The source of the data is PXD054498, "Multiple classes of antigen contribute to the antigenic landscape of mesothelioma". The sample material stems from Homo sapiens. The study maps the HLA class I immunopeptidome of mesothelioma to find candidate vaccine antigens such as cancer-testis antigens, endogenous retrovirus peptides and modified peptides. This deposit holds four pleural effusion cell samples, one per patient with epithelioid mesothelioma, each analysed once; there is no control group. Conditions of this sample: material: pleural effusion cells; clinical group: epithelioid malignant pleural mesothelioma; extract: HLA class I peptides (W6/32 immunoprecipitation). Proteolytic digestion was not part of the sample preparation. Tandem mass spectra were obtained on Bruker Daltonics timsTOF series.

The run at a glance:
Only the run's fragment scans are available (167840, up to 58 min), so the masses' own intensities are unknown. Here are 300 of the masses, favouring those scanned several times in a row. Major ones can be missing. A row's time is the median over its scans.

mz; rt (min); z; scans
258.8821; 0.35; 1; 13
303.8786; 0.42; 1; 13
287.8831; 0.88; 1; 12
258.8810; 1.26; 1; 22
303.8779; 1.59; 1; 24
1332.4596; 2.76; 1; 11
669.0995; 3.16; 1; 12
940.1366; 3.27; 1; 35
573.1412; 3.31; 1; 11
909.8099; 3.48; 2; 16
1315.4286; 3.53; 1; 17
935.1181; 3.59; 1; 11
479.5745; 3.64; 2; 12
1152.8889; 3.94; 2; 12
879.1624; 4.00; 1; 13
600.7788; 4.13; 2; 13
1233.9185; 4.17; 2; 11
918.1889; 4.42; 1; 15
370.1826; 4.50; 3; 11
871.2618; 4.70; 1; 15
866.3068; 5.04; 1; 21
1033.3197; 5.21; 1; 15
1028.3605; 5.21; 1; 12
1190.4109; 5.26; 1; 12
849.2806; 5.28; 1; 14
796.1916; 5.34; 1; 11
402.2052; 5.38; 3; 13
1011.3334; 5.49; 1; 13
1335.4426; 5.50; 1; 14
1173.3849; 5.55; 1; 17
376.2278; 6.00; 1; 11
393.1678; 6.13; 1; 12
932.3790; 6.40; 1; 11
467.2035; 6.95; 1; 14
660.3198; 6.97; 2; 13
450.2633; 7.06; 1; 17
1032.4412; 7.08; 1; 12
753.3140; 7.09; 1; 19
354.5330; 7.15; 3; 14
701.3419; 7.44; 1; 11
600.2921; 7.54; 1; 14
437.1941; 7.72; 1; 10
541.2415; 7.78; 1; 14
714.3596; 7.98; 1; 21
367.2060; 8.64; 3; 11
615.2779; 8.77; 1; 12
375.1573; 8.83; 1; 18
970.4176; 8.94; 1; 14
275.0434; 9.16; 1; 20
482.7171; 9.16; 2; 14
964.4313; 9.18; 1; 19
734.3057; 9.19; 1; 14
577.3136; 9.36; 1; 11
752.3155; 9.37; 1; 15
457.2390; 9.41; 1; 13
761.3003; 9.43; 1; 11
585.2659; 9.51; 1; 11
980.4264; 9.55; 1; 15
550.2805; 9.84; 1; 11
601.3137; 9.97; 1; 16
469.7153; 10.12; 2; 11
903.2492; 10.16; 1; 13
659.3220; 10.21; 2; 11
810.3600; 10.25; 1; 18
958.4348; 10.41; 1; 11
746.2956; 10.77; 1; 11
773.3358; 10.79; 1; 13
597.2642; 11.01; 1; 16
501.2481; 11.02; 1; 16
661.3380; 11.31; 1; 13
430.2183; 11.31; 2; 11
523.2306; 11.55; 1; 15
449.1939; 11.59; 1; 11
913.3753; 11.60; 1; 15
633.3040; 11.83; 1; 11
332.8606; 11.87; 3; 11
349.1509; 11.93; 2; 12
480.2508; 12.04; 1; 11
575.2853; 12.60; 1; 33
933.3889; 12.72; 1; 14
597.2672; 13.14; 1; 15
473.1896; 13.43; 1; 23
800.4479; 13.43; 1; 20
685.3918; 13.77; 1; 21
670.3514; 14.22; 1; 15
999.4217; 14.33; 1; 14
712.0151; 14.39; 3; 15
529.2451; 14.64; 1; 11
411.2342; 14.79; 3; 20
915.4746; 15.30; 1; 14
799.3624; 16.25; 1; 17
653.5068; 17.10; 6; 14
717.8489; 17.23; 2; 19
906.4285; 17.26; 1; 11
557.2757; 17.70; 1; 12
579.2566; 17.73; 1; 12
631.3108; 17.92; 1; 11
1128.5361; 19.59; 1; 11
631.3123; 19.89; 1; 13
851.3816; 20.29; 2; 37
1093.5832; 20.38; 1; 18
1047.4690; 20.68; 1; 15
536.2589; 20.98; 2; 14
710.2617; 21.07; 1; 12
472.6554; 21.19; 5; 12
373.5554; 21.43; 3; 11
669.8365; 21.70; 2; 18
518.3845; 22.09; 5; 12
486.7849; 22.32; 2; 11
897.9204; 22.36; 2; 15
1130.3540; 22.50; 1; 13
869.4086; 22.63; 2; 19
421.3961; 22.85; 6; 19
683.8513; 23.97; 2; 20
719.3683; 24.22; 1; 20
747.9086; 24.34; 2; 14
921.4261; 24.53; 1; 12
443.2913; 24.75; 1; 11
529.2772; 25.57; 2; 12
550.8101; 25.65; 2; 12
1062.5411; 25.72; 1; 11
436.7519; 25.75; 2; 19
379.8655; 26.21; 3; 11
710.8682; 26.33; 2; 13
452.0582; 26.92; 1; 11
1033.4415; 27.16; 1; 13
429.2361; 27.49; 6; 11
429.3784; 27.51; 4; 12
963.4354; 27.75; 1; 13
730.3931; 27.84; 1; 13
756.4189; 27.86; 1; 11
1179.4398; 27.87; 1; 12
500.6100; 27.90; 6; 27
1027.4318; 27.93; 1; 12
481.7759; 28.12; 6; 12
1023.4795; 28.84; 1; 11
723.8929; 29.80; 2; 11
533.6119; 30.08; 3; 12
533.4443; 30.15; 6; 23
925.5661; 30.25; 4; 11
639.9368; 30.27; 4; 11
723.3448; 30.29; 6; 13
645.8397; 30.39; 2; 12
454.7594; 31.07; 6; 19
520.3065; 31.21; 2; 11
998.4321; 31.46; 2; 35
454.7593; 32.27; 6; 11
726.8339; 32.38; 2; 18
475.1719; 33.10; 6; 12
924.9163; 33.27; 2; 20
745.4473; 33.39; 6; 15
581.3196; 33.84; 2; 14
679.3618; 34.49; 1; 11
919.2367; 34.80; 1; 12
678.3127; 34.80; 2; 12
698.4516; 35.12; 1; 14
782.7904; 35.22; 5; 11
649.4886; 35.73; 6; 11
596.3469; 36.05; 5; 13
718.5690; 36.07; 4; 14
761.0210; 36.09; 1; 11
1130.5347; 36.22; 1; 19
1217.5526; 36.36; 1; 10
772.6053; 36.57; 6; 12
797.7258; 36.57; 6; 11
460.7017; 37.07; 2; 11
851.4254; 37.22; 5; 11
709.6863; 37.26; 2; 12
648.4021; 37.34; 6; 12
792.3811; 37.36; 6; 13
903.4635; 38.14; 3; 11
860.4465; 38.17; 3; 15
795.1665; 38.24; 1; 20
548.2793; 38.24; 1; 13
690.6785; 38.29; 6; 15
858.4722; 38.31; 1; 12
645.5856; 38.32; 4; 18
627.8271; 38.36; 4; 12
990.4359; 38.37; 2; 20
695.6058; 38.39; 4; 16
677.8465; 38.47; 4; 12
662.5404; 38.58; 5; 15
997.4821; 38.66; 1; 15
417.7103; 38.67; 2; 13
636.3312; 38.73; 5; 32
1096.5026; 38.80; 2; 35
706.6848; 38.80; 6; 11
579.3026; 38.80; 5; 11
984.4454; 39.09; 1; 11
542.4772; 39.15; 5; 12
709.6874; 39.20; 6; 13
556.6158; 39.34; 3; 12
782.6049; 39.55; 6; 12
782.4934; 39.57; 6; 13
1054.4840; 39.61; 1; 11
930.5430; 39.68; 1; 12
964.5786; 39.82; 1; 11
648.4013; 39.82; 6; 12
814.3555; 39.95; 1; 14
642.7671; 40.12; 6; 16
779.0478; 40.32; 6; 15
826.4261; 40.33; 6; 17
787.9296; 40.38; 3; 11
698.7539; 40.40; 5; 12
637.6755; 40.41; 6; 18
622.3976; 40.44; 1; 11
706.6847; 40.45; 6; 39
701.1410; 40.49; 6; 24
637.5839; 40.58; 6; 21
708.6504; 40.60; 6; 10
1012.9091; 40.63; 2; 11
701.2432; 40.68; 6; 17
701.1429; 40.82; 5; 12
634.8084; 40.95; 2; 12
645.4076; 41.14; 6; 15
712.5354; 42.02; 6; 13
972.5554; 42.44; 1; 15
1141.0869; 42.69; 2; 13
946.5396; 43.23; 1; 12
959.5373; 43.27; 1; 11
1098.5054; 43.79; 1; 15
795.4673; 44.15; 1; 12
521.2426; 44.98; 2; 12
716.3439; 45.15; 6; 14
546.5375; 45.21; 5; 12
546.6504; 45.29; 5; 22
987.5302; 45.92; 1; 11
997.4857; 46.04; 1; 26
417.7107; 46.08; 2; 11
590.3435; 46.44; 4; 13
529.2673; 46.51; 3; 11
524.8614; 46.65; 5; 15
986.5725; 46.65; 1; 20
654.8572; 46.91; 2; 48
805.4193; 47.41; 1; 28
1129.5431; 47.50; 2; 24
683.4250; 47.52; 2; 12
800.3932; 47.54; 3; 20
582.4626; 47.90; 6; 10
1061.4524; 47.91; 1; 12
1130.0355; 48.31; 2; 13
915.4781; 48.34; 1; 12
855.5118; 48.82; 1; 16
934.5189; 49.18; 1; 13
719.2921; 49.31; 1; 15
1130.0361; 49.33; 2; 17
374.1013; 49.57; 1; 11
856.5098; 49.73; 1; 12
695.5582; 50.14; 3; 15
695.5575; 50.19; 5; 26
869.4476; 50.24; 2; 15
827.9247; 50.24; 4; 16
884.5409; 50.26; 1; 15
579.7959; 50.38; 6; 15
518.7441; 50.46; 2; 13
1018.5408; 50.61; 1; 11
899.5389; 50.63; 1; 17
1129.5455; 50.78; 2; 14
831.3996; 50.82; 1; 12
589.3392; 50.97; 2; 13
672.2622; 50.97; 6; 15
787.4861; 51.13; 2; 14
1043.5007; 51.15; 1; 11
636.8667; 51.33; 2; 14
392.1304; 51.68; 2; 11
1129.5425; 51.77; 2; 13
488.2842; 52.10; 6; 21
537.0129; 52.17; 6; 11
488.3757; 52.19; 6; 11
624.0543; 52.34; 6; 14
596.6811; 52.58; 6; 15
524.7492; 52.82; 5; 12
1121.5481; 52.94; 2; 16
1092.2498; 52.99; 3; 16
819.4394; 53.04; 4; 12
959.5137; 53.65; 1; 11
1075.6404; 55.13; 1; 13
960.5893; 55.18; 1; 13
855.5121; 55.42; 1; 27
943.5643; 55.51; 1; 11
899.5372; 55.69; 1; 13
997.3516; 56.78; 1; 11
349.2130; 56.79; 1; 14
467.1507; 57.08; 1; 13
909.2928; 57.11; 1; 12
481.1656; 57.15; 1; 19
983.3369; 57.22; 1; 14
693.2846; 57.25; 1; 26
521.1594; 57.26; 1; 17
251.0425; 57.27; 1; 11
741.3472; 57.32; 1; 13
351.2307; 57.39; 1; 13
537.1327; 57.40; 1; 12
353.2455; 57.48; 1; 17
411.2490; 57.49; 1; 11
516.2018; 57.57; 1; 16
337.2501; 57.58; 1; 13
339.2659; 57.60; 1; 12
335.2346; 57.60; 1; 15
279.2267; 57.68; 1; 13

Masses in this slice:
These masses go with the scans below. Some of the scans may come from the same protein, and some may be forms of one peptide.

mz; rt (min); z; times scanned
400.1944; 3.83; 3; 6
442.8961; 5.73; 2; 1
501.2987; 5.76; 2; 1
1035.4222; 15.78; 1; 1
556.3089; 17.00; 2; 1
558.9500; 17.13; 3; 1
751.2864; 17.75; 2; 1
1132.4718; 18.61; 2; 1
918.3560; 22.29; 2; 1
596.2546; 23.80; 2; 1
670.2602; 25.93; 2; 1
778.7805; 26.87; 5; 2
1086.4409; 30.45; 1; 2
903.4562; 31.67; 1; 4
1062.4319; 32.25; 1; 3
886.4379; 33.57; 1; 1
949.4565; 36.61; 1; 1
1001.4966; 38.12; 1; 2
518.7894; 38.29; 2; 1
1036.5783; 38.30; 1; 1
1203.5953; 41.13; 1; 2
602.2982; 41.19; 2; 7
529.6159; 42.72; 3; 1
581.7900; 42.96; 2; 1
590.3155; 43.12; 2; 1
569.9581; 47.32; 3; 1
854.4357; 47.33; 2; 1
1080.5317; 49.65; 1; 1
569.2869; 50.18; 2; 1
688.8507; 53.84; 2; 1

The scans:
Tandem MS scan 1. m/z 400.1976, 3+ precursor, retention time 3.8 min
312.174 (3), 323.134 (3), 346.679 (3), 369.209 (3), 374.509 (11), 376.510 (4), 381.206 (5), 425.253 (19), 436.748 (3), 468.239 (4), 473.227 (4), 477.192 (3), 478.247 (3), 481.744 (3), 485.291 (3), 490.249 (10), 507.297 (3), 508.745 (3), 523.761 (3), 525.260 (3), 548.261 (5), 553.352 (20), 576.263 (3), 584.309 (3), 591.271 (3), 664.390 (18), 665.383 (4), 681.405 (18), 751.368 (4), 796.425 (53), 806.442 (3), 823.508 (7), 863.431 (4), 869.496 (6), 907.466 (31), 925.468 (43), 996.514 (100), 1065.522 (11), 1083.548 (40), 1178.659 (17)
Putative peptide: DSAEDQKIHR
Estimated confidence: secure, 99%
Source protein: CUE domain-containing protein 2 (CUEDC2, Q9H467)
Peak labels: 312.174 (y2+); 425.253 (y3+); 553.352 (y4+); 681.405 (y5+); 796.425 (y6+); 925.468 (y7+); 996.514 (y8+); 1083.548 (y9+); 664.390 (y5-NH3+); 907.466 (y7-H2O+); 490.249 (y8-NH3++); 1065.522 (y9-H2O+); 507.297 (internal QKIH); 665.383 (y5-NH3+ isotope)

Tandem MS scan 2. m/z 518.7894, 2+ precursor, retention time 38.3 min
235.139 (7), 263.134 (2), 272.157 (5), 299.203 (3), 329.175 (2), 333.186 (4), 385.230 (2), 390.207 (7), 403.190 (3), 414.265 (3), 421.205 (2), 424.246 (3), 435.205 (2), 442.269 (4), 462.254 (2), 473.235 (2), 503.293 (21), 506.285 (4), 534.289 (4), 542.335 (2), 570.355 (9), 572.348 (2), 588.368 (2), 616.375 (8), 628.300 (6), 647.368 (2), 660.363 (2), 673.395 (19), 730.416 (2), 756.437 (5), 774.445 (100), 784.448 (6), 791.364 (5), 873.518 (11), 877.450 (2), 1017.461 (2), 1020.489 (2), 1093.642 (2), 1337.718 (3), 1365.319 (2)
Putative peptide: YVTGIIGKW
Estimated confidence: secure, 99%
Source protein: Arylsulfatase G (ARSG, Q96EG1)
Peak labels: 333.186 (y2+); 390.207 (y3+); 503.293 (y4+); 616.375 (y5+); 673.395 (y6+); 774.445 (y7+); 873.518 (y8+); 263.134 (b2+); 421.205 (b4+); 534.289 (b5+); 647.368 (b6+); 756.437 (y7-H2O+); 403.190 (b4-H2O+); 235.139 (a2+); 506.285 (a5+); 272.157 (internal TGI); 299.203 (internal IGK)

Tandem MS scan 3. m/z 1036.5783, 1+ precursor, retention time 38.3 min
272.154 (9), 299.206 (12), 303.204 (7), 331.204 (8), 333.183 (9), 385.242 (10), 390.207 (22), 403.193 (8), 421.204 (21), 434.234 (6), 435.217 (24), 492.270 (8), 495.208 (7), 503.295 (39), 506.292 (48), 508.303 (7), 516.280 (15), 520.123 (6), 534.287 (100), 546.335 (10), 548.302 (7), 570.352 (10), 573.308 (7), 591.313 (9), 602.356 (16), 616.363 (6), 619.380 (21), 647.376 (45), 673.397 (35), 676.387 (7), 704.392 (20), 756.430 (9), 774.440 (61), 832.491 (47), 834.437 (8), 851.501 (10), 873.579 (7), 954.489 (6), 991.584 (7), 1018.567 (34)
The same neutral mass as scan 2, at another charge and at about the same time. Shared peaks include that scan's b5+, b6+, y2+, y3+, y4+, y5+, y6+ and y7+.
Putative peptide: YVTGIIGKW
Estimated confidence: secure, 99%
Source protein: Arylsulfatase G (ARSG, Q96EG1)
Peak labels: 333.183 (y2+); 390.207 (y3+); 503.295 (y4+); 616.363 (y5+); 673.397 (y6+); 774.440 (y7+); 421.204 (b4+); 534.287 (b5+); 647.376 (b6+); 704.392 (b7+); 832.491 (b8+); 756.430 (y7-H2O+); 403.193 (b4-H2O+); 516.280 (b5-H2O+); 506.292 (a5+); 619.380 (a6+); 676.387 (a7+); 1018.567 (prec-H2O+); 272.154 (internal TGI); 299.206 (internal IGK); 385.242 (internal TGII)

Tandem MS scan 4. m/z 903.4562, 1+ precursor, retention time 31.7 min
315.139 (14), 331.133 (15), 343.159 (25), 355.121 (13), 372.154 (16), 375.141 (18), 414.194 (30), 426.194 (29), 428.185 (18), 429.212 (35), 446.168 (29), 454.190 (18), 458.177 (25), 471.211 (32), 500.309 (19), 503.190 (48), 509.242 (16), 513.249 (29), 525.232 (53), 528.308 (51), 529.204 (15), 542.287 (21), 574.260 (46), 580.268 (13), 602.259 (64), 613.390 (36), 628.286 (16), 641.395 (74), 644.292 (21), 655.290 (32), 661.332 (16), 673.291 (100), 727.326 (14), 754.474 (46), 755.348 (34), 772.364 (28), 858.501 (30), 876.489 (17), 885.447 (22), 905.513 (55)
Putative peptide: MQDAGVAVL
Estimated confidence: probable, 85%
Peak labels: 446.168 (b4+); 503.190 (b5+); 602.259 (b6+); 673.291 (b7+); 772.364 (b8+); 655.290 (b7-H2O+); 574.260 (a6+); 885.447 (prec-H2O+); 343.159 (internal DAGV); 372.154 (internal QDAG)

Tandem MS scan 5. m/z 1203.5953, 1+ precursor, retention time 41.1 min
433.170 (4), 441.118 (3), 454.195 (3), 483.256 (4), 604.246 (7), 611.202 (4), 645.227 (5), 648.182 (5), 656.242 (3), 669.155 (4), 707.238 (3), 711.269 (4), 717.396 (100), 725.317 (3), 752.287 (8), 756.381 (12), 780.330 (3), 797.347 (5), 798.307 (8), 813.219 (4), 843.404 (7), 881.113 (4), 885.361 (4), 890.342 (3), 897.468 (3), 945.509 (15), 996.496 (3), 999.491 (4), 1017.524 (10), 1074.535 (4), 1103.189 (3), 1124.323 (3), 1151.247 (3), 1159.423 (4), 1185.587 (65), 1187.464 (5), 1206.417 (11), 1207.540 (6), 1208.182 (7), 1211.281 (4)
Putative peptide: EEIDLRSVGW
Estimated confidence: probable, 90%
Could also be: EEIDSRIRDA [outside chance, 5%]
More than one sequence is compatible with the scan.
Source protein: Protein unc-93 homolog B1 (UNC93B1, Q9H1C4)
Peak labels for the first candidate: 717.396 (y6+); 945.509 (y8+); 1074.535 (y9+); 756.381 (b6+); 843.404 (b7+); 999.491 (b9+); 1185.587 (prec-H2O+)

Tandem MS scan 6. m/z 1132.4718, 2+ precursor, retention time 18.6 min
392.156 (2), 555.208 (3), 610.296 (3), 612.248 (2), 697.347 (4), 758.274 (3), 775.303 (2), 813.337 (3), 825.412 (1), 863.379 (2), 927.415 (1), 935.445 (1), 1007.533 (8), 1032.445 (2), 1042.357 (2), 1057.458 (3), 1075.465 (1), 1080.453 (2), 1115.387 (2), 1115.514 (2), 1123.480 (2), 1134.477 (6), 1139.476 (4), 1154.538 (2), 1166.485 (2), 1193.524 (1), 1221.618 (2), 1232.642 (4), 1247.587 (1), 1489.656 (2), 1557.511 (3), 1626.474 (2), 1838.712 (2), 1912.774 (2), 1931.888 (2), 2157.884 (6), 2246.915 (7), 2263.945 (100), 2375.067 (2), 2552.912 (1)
Putative peptide: NNYYGYGDYSNQQSGYGKVS
Estimated confidence: probable, 90%
Source protein: Heterogeneous nuclear ribonucleoprotein D0 (HNRNPD, Q14103)
Peak labels: 697.347 (y7+); 825.412 (y8+); 1154.538 (y11+); 1489.656 (y14+); 1075.465 (y19++); 392.156 (b3+); 555.208 (b4+); 612.248 (b5+); 775.303 (b6+); 935.445 (y9-H2O+); 758.274 (b6-NH3+); 1123.480 (prec-H2O++); 2263.945 (prec+)

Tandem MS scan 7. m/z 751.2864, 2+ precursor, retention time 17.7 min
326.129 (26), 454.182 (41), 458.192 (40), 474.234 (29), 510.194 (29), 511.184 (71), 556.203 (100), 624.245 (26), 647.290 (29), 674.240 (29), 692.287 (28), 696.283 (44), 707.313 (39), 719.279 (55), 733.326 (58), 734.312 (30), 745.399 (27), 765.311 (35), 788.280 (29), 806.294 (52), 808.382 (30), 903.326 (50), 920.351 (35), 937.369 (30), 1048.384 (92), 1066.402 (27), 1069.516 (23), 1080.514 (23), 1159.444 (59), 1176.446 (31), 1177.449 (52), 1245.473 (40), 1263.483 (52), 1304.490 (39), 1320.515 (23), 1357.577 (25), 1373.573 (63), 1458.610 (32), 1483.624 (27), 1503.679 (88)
Putative peptide: YGYGDYSNQQSGY
Estimated confidence: secure, 98%
Source protein: Heterogeneous nuclear ribonucleoprotein D0 (HNRNPD, Q14103)
Peak labels: 326.129 (y3+); 454.182 (y4+); 696.283 (y6+); 556.203 (b5+); 719.279 (b6+); 806.294 (b7+); 920.351 (b8+); 1048.384 (b9+); 1176.446 (b10+); 1263.483 (b11+); 1320.515 (b12+); 765.311 (y7-H2O+); 788.280 (b7-H2O+); 903.326 (b8-NH3+); 1159.444 (b10-NH3+); 1245.473 (b11-H2O+); 458.192 (internal SNQQ)

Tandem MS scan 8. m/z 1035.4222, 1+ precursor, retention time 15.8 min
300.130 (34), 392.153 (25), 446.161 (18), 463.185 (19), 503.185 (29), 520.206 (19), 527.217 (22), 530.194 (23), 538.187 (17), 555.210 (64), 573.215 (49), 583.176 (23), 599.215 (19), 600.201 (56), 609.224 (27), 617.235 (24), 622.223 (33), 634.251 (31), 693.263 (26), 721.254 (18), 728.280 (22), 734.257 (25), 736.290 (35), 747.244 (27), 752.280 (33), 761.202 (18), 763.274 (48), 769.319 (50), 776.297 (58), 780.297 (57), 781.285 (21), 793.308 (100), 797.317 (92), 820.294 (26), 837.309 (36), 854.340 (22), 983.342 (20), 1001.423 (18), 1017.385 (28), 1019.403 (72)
Putative peptide: NQGYGNYGY
Estimated confidence: probable, 90%
Source protein: Heterogeneous nuclear ribonucleoprotein D0 (HNRNPD, Q14103)
Peak labels: 573.215 (y5+); 736.290 (y6+); 793.308 (y7+); 300.130 (b3+); 463.185 (b4+); 520.206 (b5+); 634.251 (b6+); 797.317 (b7+); 854.340 (b8+); 776.297 (y7-NH3+); 446.161 (b4-NH3+); 503.185 (b5-NH3+); 617.235 (b6-NH3+); 780.297 (b7-NH3+); 837.309 (b8-NH3+); 769.319 (a7+); 1017.385 (prec-H2O+); 392.153 (internal GYGN)

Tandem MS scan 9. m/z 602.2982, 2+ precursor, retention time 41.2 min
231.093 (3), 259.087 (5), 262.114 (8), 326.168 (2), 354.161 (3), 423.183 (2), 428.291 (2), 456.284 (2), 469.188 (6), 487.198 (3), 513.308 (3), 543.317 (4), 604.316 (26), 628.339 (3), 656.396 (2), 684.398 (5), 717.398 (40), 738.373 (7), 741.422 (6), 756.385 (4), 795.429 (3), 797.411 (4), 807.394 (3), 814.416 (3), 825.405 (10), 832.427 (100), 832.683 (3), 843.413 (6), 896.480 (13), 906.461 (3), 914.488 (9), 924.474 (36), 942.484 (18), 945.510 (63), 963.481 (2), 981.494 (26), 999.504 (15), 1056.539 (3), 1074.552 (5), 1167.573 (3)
The same neutral mass as scan 5, in a different charge state and at about the same time. Recurring here: that scan's b6+, b7+, b9+, y6+, y8+ and y9+.
Putative peptide: EEIDLRSVGW
Estimated confidence: secure, 99%
Source protein: Protein unc-93 homolog B1 (UNC93B1, Q9H1C4)
Peak labels: 262.114 (y2+); 604.316 (y5+); 717.398 (y6+); 832.427 (y7+); 945.510 (y8+); 1074.552 (y9+); 259.087 (b2+); 487.198 (b4+); 756.385 (b6+); 843.413 (b7+); 942.484 (b8+); 999.504 (b9+); 814.416 (y7-H2O+); 1056.539 (y9-H2O+); 354.161 (b3-H2O+); 469.188 (b4-H2O+); 738.373 (b6-H2O+); 825.405 (b7-H2O+); 924.474 (b8-H2O+); 981.494 (b9-H2O+); 231.093 (a2+); 914.488 (a8+); 456.284 (internal LRSV)

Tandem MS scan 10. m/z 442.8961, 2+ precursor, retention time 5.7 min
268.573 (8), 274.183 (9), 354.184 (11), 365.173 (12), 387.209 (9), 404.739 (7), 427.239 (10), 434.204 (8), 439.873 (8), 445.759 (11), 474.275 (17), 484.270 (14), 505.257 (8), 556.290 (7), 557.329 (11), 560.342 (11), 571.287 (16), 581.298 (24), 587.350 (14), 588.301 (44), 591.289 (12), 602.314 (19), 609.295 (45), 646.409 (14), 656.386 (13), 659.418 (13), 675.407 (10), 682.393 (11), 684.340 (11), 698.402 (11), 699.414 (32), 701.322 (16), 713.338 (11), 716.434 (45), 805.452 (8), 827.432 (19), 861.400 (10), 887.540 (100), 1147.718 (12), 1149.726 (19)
Putative peptide: no confident match

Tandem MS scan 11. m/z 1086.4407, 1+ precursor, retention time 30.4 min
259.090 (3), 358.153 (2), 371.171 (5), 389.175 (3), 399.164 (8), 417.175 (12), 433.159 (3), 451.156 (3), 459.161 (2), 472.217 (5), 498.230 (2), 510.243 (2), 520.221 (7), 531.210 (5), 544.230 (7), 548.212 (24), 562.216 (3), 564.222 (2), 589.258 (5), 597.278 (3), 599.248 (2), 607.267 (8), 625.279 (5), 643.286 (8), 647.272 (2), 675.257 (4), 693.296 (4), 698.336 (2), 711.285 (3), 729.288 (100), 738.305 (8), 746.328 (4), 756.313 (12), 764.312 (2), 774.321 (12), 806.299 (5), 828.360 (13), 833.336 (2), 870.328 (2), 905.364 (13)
Putative peptide: EEVPTSMMY
Estimated confidence: secure, 99%
Source protein: 1-phosphatidylinositol 4,5-bisphosphate phosphodiesterase gamma-1 (PLCG1, P19174)
Peak labels: 729.288 (y6+); 828.360 (y7+); 259.090 (b2+); 358.153 (b3+); 643.286 (b6+); 774.321 (b7+); 905.364 (b8+); 711.285 (y6-H2O+); 625.279 (b6-H2O+); 756.313 (b7-H2O+); 746.328 (a7+); 417.175 (internal PTSM); 451.156 (internal TSMM); 548.212 (internal PTSMM)

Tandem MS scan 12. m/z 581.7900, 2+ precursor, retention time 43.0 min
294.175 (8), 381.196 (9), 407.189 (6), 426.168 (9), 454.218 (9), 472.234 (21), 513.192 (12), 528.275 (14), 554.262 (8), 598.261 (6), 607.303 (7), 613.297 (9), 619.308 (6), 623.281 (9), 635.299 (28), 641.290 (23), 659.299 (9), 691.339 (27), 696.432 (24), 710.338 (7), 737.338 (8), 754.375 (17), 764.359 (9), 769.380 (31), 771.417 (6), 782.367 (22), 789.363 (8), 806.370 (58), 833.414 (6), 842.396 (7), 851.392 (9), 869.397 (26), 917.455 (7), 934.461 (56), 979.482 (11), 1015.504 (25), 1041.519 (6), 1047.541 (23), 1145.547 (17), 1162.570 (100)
Putative peptide: DLKDYFSKF
Estimated confidence: secure, 99%
Source protein: Heterogeneous nuclear ribonucleoprotein D0 (HNRNPD, Q14103)
Peak labels: 294.175 (y2+); 528.275 (y4+); 691.339 (y5+); 806.370 (y6+); 934.461 (y7+); 1047.541 (y8+); 472.234 (b4+); 635.299 (b5+); 782.367 (b6+); 869.397 (b7+); 764.359 (b6-H2O+); 851.392 (b7-H2O+); 979.482 (b8-H2O+); 607.303 (a5+); 754.375 (a6+); 1162.570 (prec+); 407.189 (internal KDY); 426.168 (internal DYF); 513.192 (internal DYFS); 554.262 (internal KDYF)

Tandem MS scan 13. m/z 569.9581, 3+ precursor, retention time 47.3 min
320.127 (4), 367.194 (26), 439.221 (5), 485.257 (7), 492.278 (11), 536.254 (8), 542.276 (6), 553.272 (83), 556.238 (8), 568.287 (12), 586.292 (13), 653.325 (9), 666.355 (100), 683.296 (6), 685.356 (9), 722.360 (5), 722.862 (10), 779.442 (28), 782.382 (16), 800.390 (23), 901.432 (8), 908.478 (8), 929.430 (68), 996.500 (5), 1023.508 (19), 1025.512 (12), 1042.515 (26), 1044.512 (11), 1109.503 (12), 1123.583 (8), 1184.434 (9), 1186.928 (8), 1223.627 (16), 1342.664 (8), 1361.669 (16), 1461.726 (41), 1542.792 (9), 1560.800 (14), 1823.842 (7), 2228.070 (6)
Putative peptide: FVTHTVDELLWGYK
Estimated confidence: secure, 99%
Source protein: Lysosome membrane protein 2 (SCARB2, Q14108)
Peak labels: 367.194 (y3+); 553.272 (y4+); 666.355 (y5+); 779.442 (y6+); 908.478 (y7+); 1023.508 (y8+); 1223.627 (y10+); 1461.726 (y12+); 1560.800 (y13+); 485.257 (b4+); 586.292 (b5+); 685.356 (b6+); 800.390 (b7+); 929.430 (b8+); 1042.515 (b9+); 536.254 (y4-NH3+); 1342.664 (y11-H2O+); 722.360 (y12-H2O++); 722.862 (y12-NH3++); 1542.792 (y13-H2O+); 568.287 (b5-H2O+); 782.382 (b7-H2O+); 901.432 (a8+); 439.221 (internal VTHT)

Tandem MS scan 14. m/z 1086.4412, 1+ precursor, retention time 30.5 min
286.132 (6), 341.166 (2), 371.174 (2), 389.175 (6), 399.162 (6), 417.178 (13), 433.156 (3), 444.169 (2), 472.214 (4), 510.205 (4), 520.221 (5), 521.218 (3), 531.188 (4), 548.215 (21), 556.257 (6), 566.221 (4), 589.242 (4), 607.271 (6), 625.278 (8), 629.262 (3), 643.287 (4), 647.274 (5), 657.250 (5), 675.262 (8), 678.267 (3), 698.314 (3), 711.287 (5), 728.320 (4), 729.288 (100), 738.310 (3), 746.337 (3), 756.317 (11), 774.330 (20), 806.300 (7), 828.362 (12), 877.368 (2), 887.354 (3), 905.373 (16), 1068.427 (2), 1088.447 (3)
The same precursor as scan 11 and at about the same time. Recurring here: scan 11's b6+, b7+, b8+, y6+ and y7+.
Putative peptide: EEVPTSMMY
Estimated confidence: secure, 99%
Source protein: 1-phosphatidylinositol 4,5-bisphosphate phosphodiesterase gamma-1 (PLCG1, P19174)
Peak labels: 444.169 (y3+); 531.188 (y4+); 729.288 (y6+); 828.362 (y7+); 556.257 (b5+); 643.287 (b6+); 774.330 (b7+); 905.373 (b8+); 711.287 (y6-H2O+); 625.278 (b6-H2O+); 756.317 (b7-H2O+); 887.354 (b8-H2O+); 746.337 (a7+); 877.368 (a8+); 1068.427 (prec-H2O+); 417.178 (internal PTSM); 548.215 (internal PTSMM)

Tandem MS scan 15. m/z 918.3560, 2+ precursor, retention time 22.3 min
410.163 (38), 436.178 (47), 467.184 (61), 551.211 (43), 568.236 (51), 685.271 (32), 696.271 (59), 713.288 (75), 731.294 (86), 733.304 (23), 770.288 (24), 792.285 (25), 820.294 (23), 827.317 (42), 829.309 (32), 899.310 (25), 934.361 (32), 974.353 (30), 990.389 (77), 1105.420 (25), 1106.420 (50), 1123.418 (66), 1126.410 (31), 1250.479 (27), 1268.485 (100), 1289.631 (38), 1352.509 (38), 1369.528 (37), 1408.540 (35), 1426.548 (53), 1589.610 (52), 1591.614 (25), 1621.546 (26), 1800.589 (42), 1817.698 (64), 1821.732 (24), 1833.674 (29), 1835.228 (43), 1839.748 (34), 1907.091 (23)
Putative peptide: SQGYGGYGGYDYTGYNN
Estimated confidence: secure, 99%
Source protein: Heterogeneous nuclear ribonucleoprotein D0 (HNRNPD, Q14103)
Peak labels: 410.163 (y3+); 467.184 (y4+); 568.236 (y5+); 731.294 (y6+); 1123.418 (y10+); 436.178 (b4+); 713.288 (b7+); 770.288 (b8+); 827.317 (b9+); 990.389 (b10+); 1105.420 (b11+); 1268.485 (b12+); 1369.528 (b13+); 1426.548 (b14+); 1589.610 (b15+); 551.211 (y5-NH3+); 829.309 (y7-NH3+); 1106.420 (y10-NH3+); 696.271 (b7-NH3+); 1250.479 (b12-H2O+); 1352.509 (b13-NH3+); 1408.540 (b14-H2O+)

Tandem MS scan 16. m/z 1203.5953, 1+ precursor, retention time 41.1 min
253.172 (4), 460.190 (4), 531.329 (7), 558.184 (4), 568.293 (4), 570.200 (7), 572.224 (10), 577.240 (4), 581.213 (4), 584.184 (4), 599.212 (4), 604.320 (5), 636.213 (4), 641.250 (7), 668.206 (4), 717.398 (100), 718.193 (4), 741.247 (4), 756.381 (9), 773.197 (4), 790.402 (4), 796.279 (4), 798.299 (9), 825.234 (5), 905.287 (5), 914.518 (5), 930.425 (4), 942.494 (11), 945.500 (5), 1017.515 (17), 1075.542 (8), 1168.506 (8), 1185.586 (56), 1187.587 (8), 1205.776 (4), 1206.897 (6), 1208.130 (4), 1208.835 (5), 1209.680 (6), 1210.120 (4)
Same precursor as scan 5 and at about the same time. The peaks in common include scan 5's b6+, y6+ and y8+.
Putative peptide: EEIDLRSVGW
Estimated confidence: secure, 98%
Source protein: Protein unc-93 homolog B1 (UNC93B1, Q9H1C4)
Peak labels: 604.320 (y5+); 717.398 (y6+); 945.500 (y8+); 756.381 (b6+); 942.494 (b8+); 1185.586 (prec-H2O+)

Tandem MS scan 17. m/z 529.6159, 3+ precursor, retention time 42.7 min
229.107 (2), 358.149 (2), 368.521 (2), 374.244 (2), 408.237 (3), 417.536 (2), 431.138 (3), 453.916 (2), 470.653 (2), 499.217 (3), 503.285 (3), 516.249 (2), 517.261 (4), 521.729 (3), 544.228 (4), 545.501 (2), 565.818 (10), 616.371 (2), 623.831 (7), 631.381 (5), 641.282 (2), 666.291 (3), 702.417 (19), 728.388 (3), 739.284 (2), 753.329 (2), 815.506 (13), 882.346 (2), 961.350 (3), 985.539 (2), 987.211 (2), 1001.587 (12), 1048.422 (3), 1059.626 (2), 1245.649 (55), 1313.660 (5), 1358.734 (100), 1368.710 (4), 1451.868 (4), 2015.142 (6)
Putative peptide: DLIDEWIAKEAKR
Estimated confidence: secure, 99%
Source protein: Histone acetyltransferase KAT7 (KAT7, O95251)
Peak labels: 374.244 (y3+); 503.285 (y4+); 631.381 (y5+); 702.417 (y6+); 815.506 (y7+); 1001.587 (y8+); 565.818 (y9++); 1245.649 (y10+); 1358.734 (y11+); 544.228 (internal IDEW)

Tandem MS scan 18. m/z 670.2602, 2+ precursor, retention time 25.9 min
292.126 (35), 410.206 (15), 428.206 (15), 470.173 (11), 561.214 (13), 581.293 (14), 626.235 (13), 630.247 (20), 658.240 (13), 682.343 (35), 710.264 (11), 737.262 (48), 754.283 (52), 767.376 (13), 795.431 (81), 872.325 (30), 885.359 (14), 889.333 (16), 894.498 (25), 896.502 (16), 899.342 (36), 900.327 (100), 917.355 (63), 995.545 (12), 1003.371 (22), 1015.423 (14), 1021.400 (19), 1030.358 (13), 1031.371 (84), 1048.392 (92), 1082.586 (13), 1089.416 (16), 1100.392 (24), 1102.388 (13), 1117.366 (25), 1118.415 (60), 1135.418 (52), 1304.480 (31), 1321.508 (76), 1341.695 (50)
Putative peptide: QNMNHEYMSW
Estimated confidence: probable, 90%
Source protein: T cell receptor beta variable 27 (TRBV27, A0A0K0K1C4)
Peak labels: 292.126 (y2+); 754.283 (b6+); 917.355 (b7+); 1048.392 (b8+); 1135.418 (b9+); 470.173 (b4-H2O+); 737.262 (b6-NH3+); 899.342 (b7-H2O+); 900.327 (b7-NH3+); 1030.358 (b8-H2O+); 1031.371 (b8-NH3+); 1118.415 (b9-NH3+); 561.214 (internal HEYM)

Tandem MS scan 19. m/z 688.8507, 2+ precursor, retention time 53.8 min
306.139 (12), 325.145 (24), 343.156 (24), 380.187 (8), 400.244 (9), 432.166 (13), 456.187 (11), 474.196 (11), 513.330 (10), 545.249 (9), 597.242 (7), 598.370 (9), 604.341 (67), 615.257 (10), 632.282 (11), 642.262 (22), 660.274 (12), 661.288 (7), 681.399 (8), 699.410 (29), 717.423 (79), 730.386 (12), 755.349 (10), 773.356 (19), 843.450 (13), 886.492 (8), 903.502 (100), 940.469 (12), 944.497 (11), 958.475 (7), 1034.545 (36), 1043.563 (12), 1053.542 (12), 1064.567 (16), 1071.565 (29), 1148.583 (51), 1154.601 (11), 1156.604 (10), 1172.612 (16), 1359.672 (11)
Putative peptide: EVNMWIKGLTW
Estimated confidence: secure, 99%
Source protein: 1-phosphatidylinositol 4,5-bisphosphate phosphodiesterase gamma-1 (PLCG1, P19174)
Peak labels: 306.139 (y2+); 604.341 (y5+); 717.423 (y6+); 903.502 (y7+); 1034.545 (y8+); 1148.583 (y9+); 343.156 (b3+); 474.196 (b4+); 660.274 (b5+); 773.356 (b6+); 958.475 (b8+); 1071.565 (b9+); 1172.612 (b10+); 699.410 (y6-H2O+); 886.492 (y7-NH3+); 325.145 (b3-H2O+); 456.187 (b4-H2O+); 642.262 (b5-H2O+); 755.349 (b6-H2O+); 940.469 (b8-H2O+); 1053.542 (b9-H2O+); 1154.601 (b10-H2O+); 632.282 (a5+); 1043.563 (a9+); 432.166 (internal NMW); 545.249 (internal NMWI); 661.288 (b5+ isotope)

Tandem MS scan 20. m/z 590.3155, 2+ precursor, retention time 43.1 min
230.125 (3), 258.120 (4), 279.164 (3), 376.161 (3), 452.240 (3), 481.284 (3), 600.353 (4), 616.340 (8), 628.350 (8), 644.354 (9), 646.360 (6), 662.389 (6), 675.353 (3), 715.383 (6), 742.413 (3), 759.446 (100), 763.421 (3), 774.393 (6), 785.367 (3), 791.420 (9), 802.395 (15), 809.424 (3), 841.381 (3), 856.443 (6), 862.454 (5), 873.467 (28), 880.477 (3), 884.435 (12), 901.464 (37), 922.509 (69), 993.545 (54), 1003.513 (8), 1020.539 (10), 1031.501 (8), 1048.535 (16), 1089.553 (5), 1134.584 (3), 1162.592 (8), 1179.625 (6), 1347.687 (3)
Putative peptide: WAYPRQVFI
Estimated confidence: secure, 99%
Source protein: Inhibitor of Bruton tyrosine kinase (IBTK, Q9P2D0)
Peak labels: 279.164 (y2+); 662.389 (y5+); 759.446 (y6+); 922.509 (y7+); 993.545 (y8+); 258.120 (b2+); 802.395 (b6+); 901.464 (b7+); 1048.535 (b8+); 742.413 (y6-NH3+); 785.367 (b6-NH3+); 884.435 (b7-NH3+); 1031.501 (b8-NH3+); 230.125 (a2+); 774.393 (a6+); 873.467 (a7+); 1020.539 (a8+); 1179.625 (prec+); 481.284 (internal PRQV); 628.350 (internal PRQVF)

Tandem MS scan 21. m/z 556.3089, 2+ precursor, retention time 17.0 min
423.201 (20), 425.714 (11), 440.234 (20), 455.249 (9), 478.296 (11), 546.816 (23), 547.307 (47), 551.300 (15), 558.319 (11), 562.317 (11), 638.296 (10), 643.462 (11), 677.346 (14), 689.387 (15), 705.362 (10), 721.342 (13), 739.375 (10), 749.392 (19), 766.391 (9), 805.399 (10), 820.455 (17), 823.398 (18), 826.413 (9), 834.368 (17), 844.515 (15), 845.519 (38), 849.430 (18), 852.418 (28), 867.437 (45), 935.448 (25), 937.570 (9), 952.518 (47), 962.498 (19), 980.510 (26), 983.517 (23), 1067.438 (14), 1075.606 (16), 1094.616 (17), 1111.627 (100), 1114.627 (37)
Putative peptide: KYMKSQTIL
Estimated confidence: secure, 99%
Source protein: Histone acetyltransferase KAT7 (KAT7, O95251)
Peak labels: 820.455 (y7+); 983.517 (y8+); 423.201 (b3+); 551.300 (b4+); 766.391 (b6+); 867.437 (b7+); 980.510 (b8+); 849.430 (b7-H2O+); 425.714 (b7-NH3++); 962.498 (b8-H2O+); 952.518 (a8+); 547.307 (prec-H2O++); 1111.627 (prec+)

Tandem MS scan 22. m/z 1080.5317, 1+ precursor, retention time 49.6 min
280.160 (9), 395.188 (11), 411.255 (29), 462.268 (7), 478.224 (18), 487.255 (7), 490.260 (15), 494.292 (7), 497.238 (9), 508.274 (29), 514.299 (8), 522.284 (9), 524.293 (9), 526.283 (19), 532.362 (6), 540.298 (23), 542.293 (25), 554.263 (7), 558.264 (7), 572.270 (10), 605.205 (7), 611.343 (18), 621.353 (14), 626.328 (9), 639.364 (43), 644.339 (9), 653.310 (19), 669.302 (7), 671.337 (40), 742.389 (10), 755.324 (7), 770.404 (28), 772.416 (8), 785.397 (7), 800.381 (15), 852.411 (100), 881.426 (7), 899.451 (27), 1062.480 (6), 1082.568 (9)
Putative peptide: EVPSILMEY
Estimated confidence: probable, 95%
Source protein: Mitochondrial intermediate peptidase (MIPEP, Q99797)
Peak labels: 852.411 (y7+); 526.283 (b5+); 639.364 (b6+); 770.404 (b7+); 899.451 (b8+); 395.188 (b4-H2O+); 508.274 (b5-H2O+); 621.353 (b6-H2O+); 881.426 (b8-H2O+); 411.255 (internal PSIL); 487.255 (internal ILME); 542.293 (internal PSILM); 671.337 (internal PSILME)

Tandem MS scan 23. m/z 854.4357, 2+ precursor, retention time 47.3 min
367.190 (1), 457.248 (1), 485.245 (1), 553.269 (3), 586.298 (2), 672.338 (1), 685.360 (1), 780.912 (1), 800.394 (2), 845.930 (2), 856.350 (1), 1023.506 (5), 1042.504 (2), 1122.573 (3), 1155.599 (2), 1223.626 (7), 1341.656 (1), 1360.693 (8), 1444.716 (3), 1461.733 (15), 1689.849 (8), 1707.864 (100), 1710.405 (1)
The same neutral mass as scan 13, in a different charge state and at about the same time. Recurring here: scan 13's b6+, b7+, b9+, y3+, y4+, y8+, y10+ and y12+.
Putative peptide: FVTHTVDELLWGYK
Estimated confidence: secure, 99%
Source protein: Lysosome membrane protein 2 (SCARB2, Q14108)
Peak labels: 367.190 (y3+); 553.269 (y4+); 1023.506 (y8+); 1122.573 (y9+); 1223.626 (y10+); 1360.693 (y11+); 1461.733 (y12+); 780.912 (y13++); 485.245 (b4+); 586.298 (b5+); 685.360 (b6+); 800.394 (b7+); 1042.504 (b9+); 1155.599 (b10+); 1341.656 (b11+); 672.338 (y11-NH3++); 1444.716 (y12-NH3+); 457.248 (a4+); 845.930 (prec-NH3++); 1707.864 (prec+)

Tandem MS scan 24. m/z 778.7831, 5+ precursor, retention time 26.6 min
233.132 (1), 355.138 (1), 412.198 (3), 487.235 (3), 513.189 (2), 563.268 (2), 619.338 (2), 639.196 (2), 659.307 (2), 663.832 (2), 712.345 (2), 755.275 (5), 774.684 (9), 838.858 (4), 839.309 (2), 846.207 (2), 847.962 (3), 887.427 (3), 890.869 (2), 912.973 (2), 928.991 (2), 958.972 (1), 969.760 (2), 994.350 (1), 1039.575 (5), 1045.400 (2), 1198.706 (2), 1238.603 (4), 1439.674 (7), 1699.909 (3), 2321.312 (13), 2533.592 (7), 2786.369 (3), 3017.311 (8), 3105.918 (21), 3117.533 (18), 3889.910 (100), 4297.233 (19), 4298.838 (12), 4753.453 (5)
Putative peptide: no peptide assigned

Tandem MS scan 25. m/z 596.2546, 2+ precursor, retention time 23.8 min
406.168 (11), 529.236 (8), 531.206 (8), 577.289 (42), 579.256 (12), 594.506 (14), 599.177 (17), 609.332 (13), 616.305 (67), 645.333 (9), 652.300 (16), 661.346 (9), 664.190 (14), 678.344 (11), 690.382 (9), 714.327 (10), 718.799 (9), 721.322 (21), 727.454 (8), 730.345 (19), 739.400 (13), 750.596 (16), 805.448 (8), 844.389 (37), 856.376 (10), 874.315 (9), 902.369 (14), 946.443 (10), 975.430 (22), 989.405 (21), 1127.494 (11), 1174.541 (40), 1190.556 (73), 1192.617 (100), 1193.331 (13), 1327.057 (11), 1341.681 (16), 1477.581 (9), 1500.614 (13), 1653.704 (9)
Putative peptide: DTMNNPLSHY
Estimated confidence: secure, 99%
Source protein: 1-phosphatidylinositol 4,5-bisphosphate phosphodiesterase gamma-1 (PLCG1, P19174)
Peak labels: 406.168 (y3+); 616.305 (y5+); 730.345 (y6+); 844.389 (y7+); 975.430 (y8+)

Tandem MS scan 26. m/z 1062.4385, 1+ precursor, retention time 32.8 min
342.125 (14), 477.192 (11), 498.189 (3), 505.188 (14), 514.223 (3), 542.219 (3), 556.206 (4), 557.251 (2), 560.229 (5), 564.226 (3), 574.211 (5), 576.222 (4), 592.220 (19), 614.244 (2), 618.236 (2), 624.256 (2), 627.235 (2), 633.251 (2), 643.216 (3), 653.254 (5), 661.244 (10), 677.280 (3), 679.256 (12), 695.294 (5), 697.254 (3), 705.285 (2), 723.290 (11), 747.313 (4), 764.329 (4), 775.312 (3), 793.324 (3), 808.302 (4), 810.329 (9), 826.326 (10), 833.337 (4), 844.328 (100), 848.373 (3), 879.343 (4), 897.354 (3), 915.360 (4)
Putative peptide: FAPEDYSSF
Estimated confidence: secure, 99%
Source protein: Nuclear factor of activated T-cells, cytoplasmic 1 (NFATC1, O95644)
Peak labels: 618.236 (y5+); 844.328 (y7+); 915.360 (y8+); 560.229 (b5+); 723.290 (b6+); 810.329 (b7+); 897.354 (b8+); 826.326 (y7-H2O+); 542.219 (b5-H2O+); 705.285 (b6-H2O+); 879.343 (b8-H2O+); 695.294 (a6+); 342.125 (internal PED); 505.188 (internal PEDY); 592.220 (internal PEDYS); 679.256 (internal PEDYSS)

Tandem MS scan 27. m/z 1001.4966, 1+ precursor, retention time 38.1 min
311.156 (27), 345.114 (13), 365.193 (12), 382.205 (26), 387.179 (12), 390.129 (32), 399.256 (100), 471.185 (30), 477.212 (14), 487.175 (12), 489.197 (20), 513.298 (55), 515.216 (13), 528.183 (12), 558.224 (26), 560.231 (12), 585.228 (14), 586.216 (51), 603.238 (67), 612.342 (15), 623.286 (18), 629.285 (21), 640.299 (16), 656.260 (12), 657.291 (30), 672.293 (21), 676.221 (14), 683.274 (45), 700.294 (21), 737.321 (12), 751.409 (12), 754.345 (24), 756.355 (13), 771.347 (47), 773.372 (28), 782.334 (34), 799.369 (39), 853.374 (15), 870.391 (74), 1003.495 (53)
Putative peptide: EEMVNPVAL
Estimated confidence: secure, 99%
Source protein: 1-phosphatidylinositol 4,5-bisphosphate phosphodiesterase gamma-1 (PLCG1, P19174)
Peak labels: 399.256 (y4+); 513.298 (y5+); 390.129 (b3+); 489.197 (b4+); 603.238 (b5+); 700.294 (b6+); 870.391 (b8+); 471.185 (b4-H2O+); 585.228 (b5-H2O+); 586.216 (b5-NH3+); 782.334 (b7-NH3+); 853.374 (b8-NH3+); 672.293 (a6+); 382.205 (internal NPVA)

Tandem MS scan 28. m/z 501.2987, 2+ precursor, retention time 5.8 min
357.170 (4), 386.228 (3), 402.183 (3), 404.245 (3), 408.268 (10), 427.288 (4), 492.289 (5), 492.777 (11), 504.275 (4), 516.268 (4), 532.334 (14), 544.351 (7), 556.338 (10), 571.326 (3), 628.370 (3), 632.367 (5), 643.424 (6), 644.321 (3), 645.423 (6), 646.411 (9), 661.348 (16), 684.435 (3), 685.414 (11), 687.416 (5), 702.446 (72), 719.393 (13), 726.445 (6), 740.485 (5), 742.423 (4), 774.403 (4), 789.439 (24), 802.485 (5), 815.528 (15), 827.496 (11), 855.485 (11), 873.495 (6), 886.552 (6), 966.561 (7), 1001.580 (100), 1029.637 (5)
Putative peptide: DAIGIKKEK
Estimated confidence: secure, 99%
Source protein: Vascular endothelial zinc finger 1 (VEZF1, Q14119)
Peak labels: 404.245 (y3+); 532.334 (y4+); 645.423 (y5+); 702.446 (y6+); 815.528 (y7+); 408.268 (y7++); 886.552 (y8+); 357.170 (b4+); 726.445 (b7+); 855.485 (b8+); 684.435 (y6-H2O+); 685.414 (y6-NH3+); 827.496 (a8+); 492.289 (prec-H2O++); 492.777 (prec-NH3++); 1001.580 (prec+)

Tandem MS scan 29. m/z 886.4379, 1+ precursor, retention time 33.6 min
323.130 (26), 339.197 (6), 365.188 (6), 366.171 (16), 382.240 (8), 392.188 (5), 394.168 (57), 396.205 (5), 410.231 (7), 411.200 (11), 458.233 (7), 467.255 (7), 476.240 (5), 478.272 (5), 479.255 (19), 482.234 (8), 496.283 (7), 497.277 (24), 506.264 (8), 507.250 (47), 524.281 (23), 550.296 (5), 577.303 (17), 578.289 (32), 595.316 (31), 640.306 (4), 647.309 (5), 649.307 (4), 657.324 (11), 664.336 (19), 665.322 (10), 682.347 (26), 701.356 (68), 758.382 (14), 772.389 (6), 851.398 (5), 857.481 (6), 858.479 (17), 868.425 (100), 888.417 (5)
Putative peptide: QGPGALASW
Estimated confidence: secure, 99%
Source protein: Protein KHNYN (KHNYN, O15037)
Peak labels: 476.240 (y4+); 701.356 (y7+); 758.382 (y8+); 411.200 (b5+); 524.281 (b6+); 595.316 (b7+); 682.347 (b8+); 458.233 (y4-H2O+); 323.130 (b4-NH3+); 394.168 (b5-NH3+); 506.264 (b6-H2O+); 507.250 (b6-NH3+); 577.303 (b7-H2O+); 578.289 (b7-NH3+); 664.336 (b8-H2O+); 665.322 (b8-NH3+); 496.283 (a6+); 868.425 (prec-H2O+); 339.197 (internal PGAL); 410.231 (internal PGALA)

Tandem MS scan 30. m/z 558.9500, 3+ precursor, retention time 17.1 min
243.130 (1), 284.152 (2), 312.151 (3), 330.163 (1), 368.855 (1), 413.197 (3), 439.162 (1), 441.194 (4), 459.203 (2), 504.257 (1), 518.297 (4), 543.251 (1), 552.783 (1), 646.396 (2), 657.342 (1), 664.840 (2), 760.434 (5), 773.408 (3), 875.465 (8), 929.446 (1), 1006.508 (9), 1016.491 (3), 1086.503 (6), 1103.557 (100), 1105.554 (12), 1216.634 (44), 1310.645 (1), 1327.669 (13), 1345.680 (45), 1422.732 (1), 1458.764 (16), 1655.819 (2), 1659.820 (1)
Putative peptide: ESIELPMDNKTNKR
Estimated confidence: secure, 99%
Source protein: Heterogeneous nuclear ribonucleoprotein D0 (HNRNPD, Q14103)
Peak labels: 518.297 (y4+); 646.396 (y5+); 760.434 (y6+); 875.465 (y7+); 1006.508 (y8+); 1103.557 (y9+); 1216.634 (y10+); 1345.680 (y11+); 1458.764 (y12+); 773.408 (y13++); 330.163 (b3+); 459.203 (b4+); 1327.669 (y11-H2O+); 664.840 (y11-NH3++); 312.151 (b3-H2O+); 441.194 (b4-H2O+); 243.130 (internal IE)

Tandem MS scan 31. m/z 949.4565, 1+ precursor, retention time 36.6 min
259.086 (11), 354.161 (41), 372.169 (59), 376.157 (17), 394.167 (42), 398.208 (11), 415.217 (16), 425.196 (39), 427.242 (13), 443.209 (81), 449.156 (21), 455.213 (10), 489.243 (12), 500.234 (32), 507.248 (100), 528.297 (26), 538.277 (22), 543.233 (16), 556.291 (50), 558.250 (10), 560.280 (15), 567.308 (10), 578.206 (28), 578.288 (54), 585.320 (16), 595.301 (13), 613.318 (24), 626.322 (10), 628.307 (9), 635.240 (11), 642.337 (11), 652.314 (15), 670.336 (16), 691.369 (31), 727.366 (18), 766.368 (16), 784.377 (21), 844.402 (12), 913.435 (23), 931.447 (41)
Putative peptide: EEIALGGGGF
Estimated confidence: secure, 99%
Source protein: Protein KHNYN (KHNYN, O15037)
Peak labels: 394.167 (y5+); 507.248 (y6+); 578.288 (y7+); 691.369 (y8+); 259.086 (b2+); 372.169 (b3+); 443.209 (b4+); 556.291 (b5+); 613.318 (b6+); 670.336 (b7+); 727.366 (b8+); 784.377 (b9+); 538.277 (b5-H2O+); 595.301 (b6-H2O+); 652.314 (b7-H2O+); 766.368 (b9-H2O+); 415.217 (a4+); 528.297 (a5+); 585.320 (a6+); 642.337 (a7+); 931.447 (prec-H2O+)

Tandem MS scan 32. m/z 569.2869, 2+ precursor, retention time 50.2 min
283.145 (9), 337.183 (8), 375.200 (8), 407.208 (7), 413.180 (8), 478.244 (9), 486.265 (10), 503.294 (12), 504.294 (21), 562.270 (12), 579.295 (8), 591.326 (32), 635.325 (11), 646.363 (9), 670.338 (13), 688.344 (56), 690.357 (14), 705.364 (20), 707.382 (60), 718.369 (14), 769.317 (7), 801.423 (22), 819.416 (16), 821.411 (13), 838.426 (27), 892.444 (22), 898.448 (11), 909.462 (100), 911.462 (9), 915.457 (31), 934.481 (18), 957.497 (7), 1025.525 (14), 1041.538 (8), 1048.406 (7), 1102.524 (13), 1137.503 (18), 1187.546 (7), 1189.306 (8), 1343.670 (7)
Putative peptide: EVAMKFLNW
Estimated confidence: secure, 99%
Source protein: Mitochondrial carnitine/acylcarnitine carrier protein (SLC25A20, O43772)
Peak labels: 579.295 (y4+); 707.382 (y5+); 838.426 (y6+); 909.462 (y7+); 562.270 (y4-NH3+); 690.357 (y5-NH3+); 821.411 (y6-NH3+); 892.444 (y7-NH3+); 413.180 (b4-H2O+); 688.344 (b6-H2O+); 801.423 (b7-H2O+); 915.457 (b8-H2O+); 375.200 (internal FLN); 407.208 (internal MKF); 478.244 (internal AMKF); 503.294 (internal KFLN)

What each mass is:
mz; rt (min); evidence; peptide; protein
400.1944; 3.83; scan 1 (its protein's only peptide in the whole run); DSAEDQKIHR; CUEDC2 (rests on one peptide)
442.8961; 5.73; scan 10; unassigned; -
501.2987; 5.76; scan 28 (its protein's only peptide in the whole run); DAIGIKKEK; VEZF1 (rests on one peptide)
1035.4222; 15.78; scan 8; NQGYGNYGY; HNRNPD
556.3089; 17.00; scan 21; KYMKSQTIL; KAT7
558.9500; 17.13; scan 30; ESIELPMDNKTNKR; HNRNPD
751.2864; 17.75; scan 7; YGYGDYSNQQSGY; HNRNPD
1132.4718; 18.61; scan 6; NNYYGYGDYSNQQSGYGKVS; HNRNPD
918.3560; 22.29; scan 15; SQGYGGYGGYDYTGYNN; HNRNPD
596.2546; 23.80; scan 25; DTMNNPLSHY; PLCG1
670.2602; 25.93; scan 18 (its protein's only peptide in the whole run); QNMNHEYMSW; TRBV27 (rests on one peptide)
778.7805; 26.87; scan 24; unassigned; -
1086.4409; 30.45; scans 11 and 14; EEVPTSMMY; PLCG1
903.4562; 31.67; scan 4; MQDAGVAVL; -
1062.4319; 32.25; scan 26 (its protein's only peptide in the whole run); FAPEDYSSF; NFATC1 (rests on one peptide)
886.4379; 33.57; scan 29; QGPGALASW; KHNYN
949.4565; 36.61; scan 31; EEIALGGGGF; KHNYN
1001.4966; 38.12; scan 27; EEMVNPVAL; PLCG1
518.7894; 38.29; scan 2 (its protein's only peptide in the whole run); YVTGIIGKW; ARSG (rests on one peptide)
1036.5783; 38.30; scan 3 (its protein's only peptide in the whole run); YVTGIIGKW; ARSG (rests on one peptide)
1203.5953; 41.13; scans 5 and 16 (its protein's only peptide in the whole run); EEIDLRSVGW; UNC93B1 (rests on one peptide)
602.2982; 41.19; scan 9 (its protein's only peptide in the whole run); EEIDLRSVGW; UNC93B1 (rests on one peptide)
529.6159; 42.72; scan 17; DLIDEWIAKEAKR; KAT7
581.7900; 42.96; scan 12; DLKDYFSKF; HNRNPD
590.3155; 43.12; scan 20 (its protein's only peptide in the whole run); WAYPRQVFI; IBTK (rests on one peptide)
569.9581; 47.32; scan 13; FVTHTVDELLWGYK; SCARB2
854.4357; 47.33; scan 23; FVTHTVDELLWGYK; SCARB2
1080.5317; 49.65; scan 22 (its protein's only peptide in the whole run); EVPSILMEY; MIPEP (rests on one peptide)
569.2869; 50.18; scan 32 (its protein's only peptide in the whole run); EVAMKFLNW; SLC25A20 (rests on one peptide)
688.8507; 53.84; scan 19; EVNMWIKGLTW; PLCG1

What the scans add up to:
- Scans 6, 7, 8, 12, 15 and 30: 6 peptides of Heterogeneous nuclear ribonucleoprotein D0 (HNRNPD, Q14103). These scans cover residues 112-120, 209-222, 299-307 and 309-343 of its 355 residues.
- Scans 11, 14, 19, 25 and 27: 4 peptides of 1-phosphatidylinositol 4,5-bisphosphate phosphodiesterase gamma-1 (PLCG1, P19174). These scans cover residues 129-139, 320-329, 473-481 and 847-855 of its 1290 residues.
- Scans 17 and 21: 2 peptides of Histone acetyltransferase KAT7 (KAT7, O95251). These scans cover residues 373-381 and 579-591 of its 611 residues.
- Scans 29 and 31: 2 peptides of Protein KHNYN (KHNYN, O15037). These scans cover residues 201-209 and 310-319 of its 678 residues.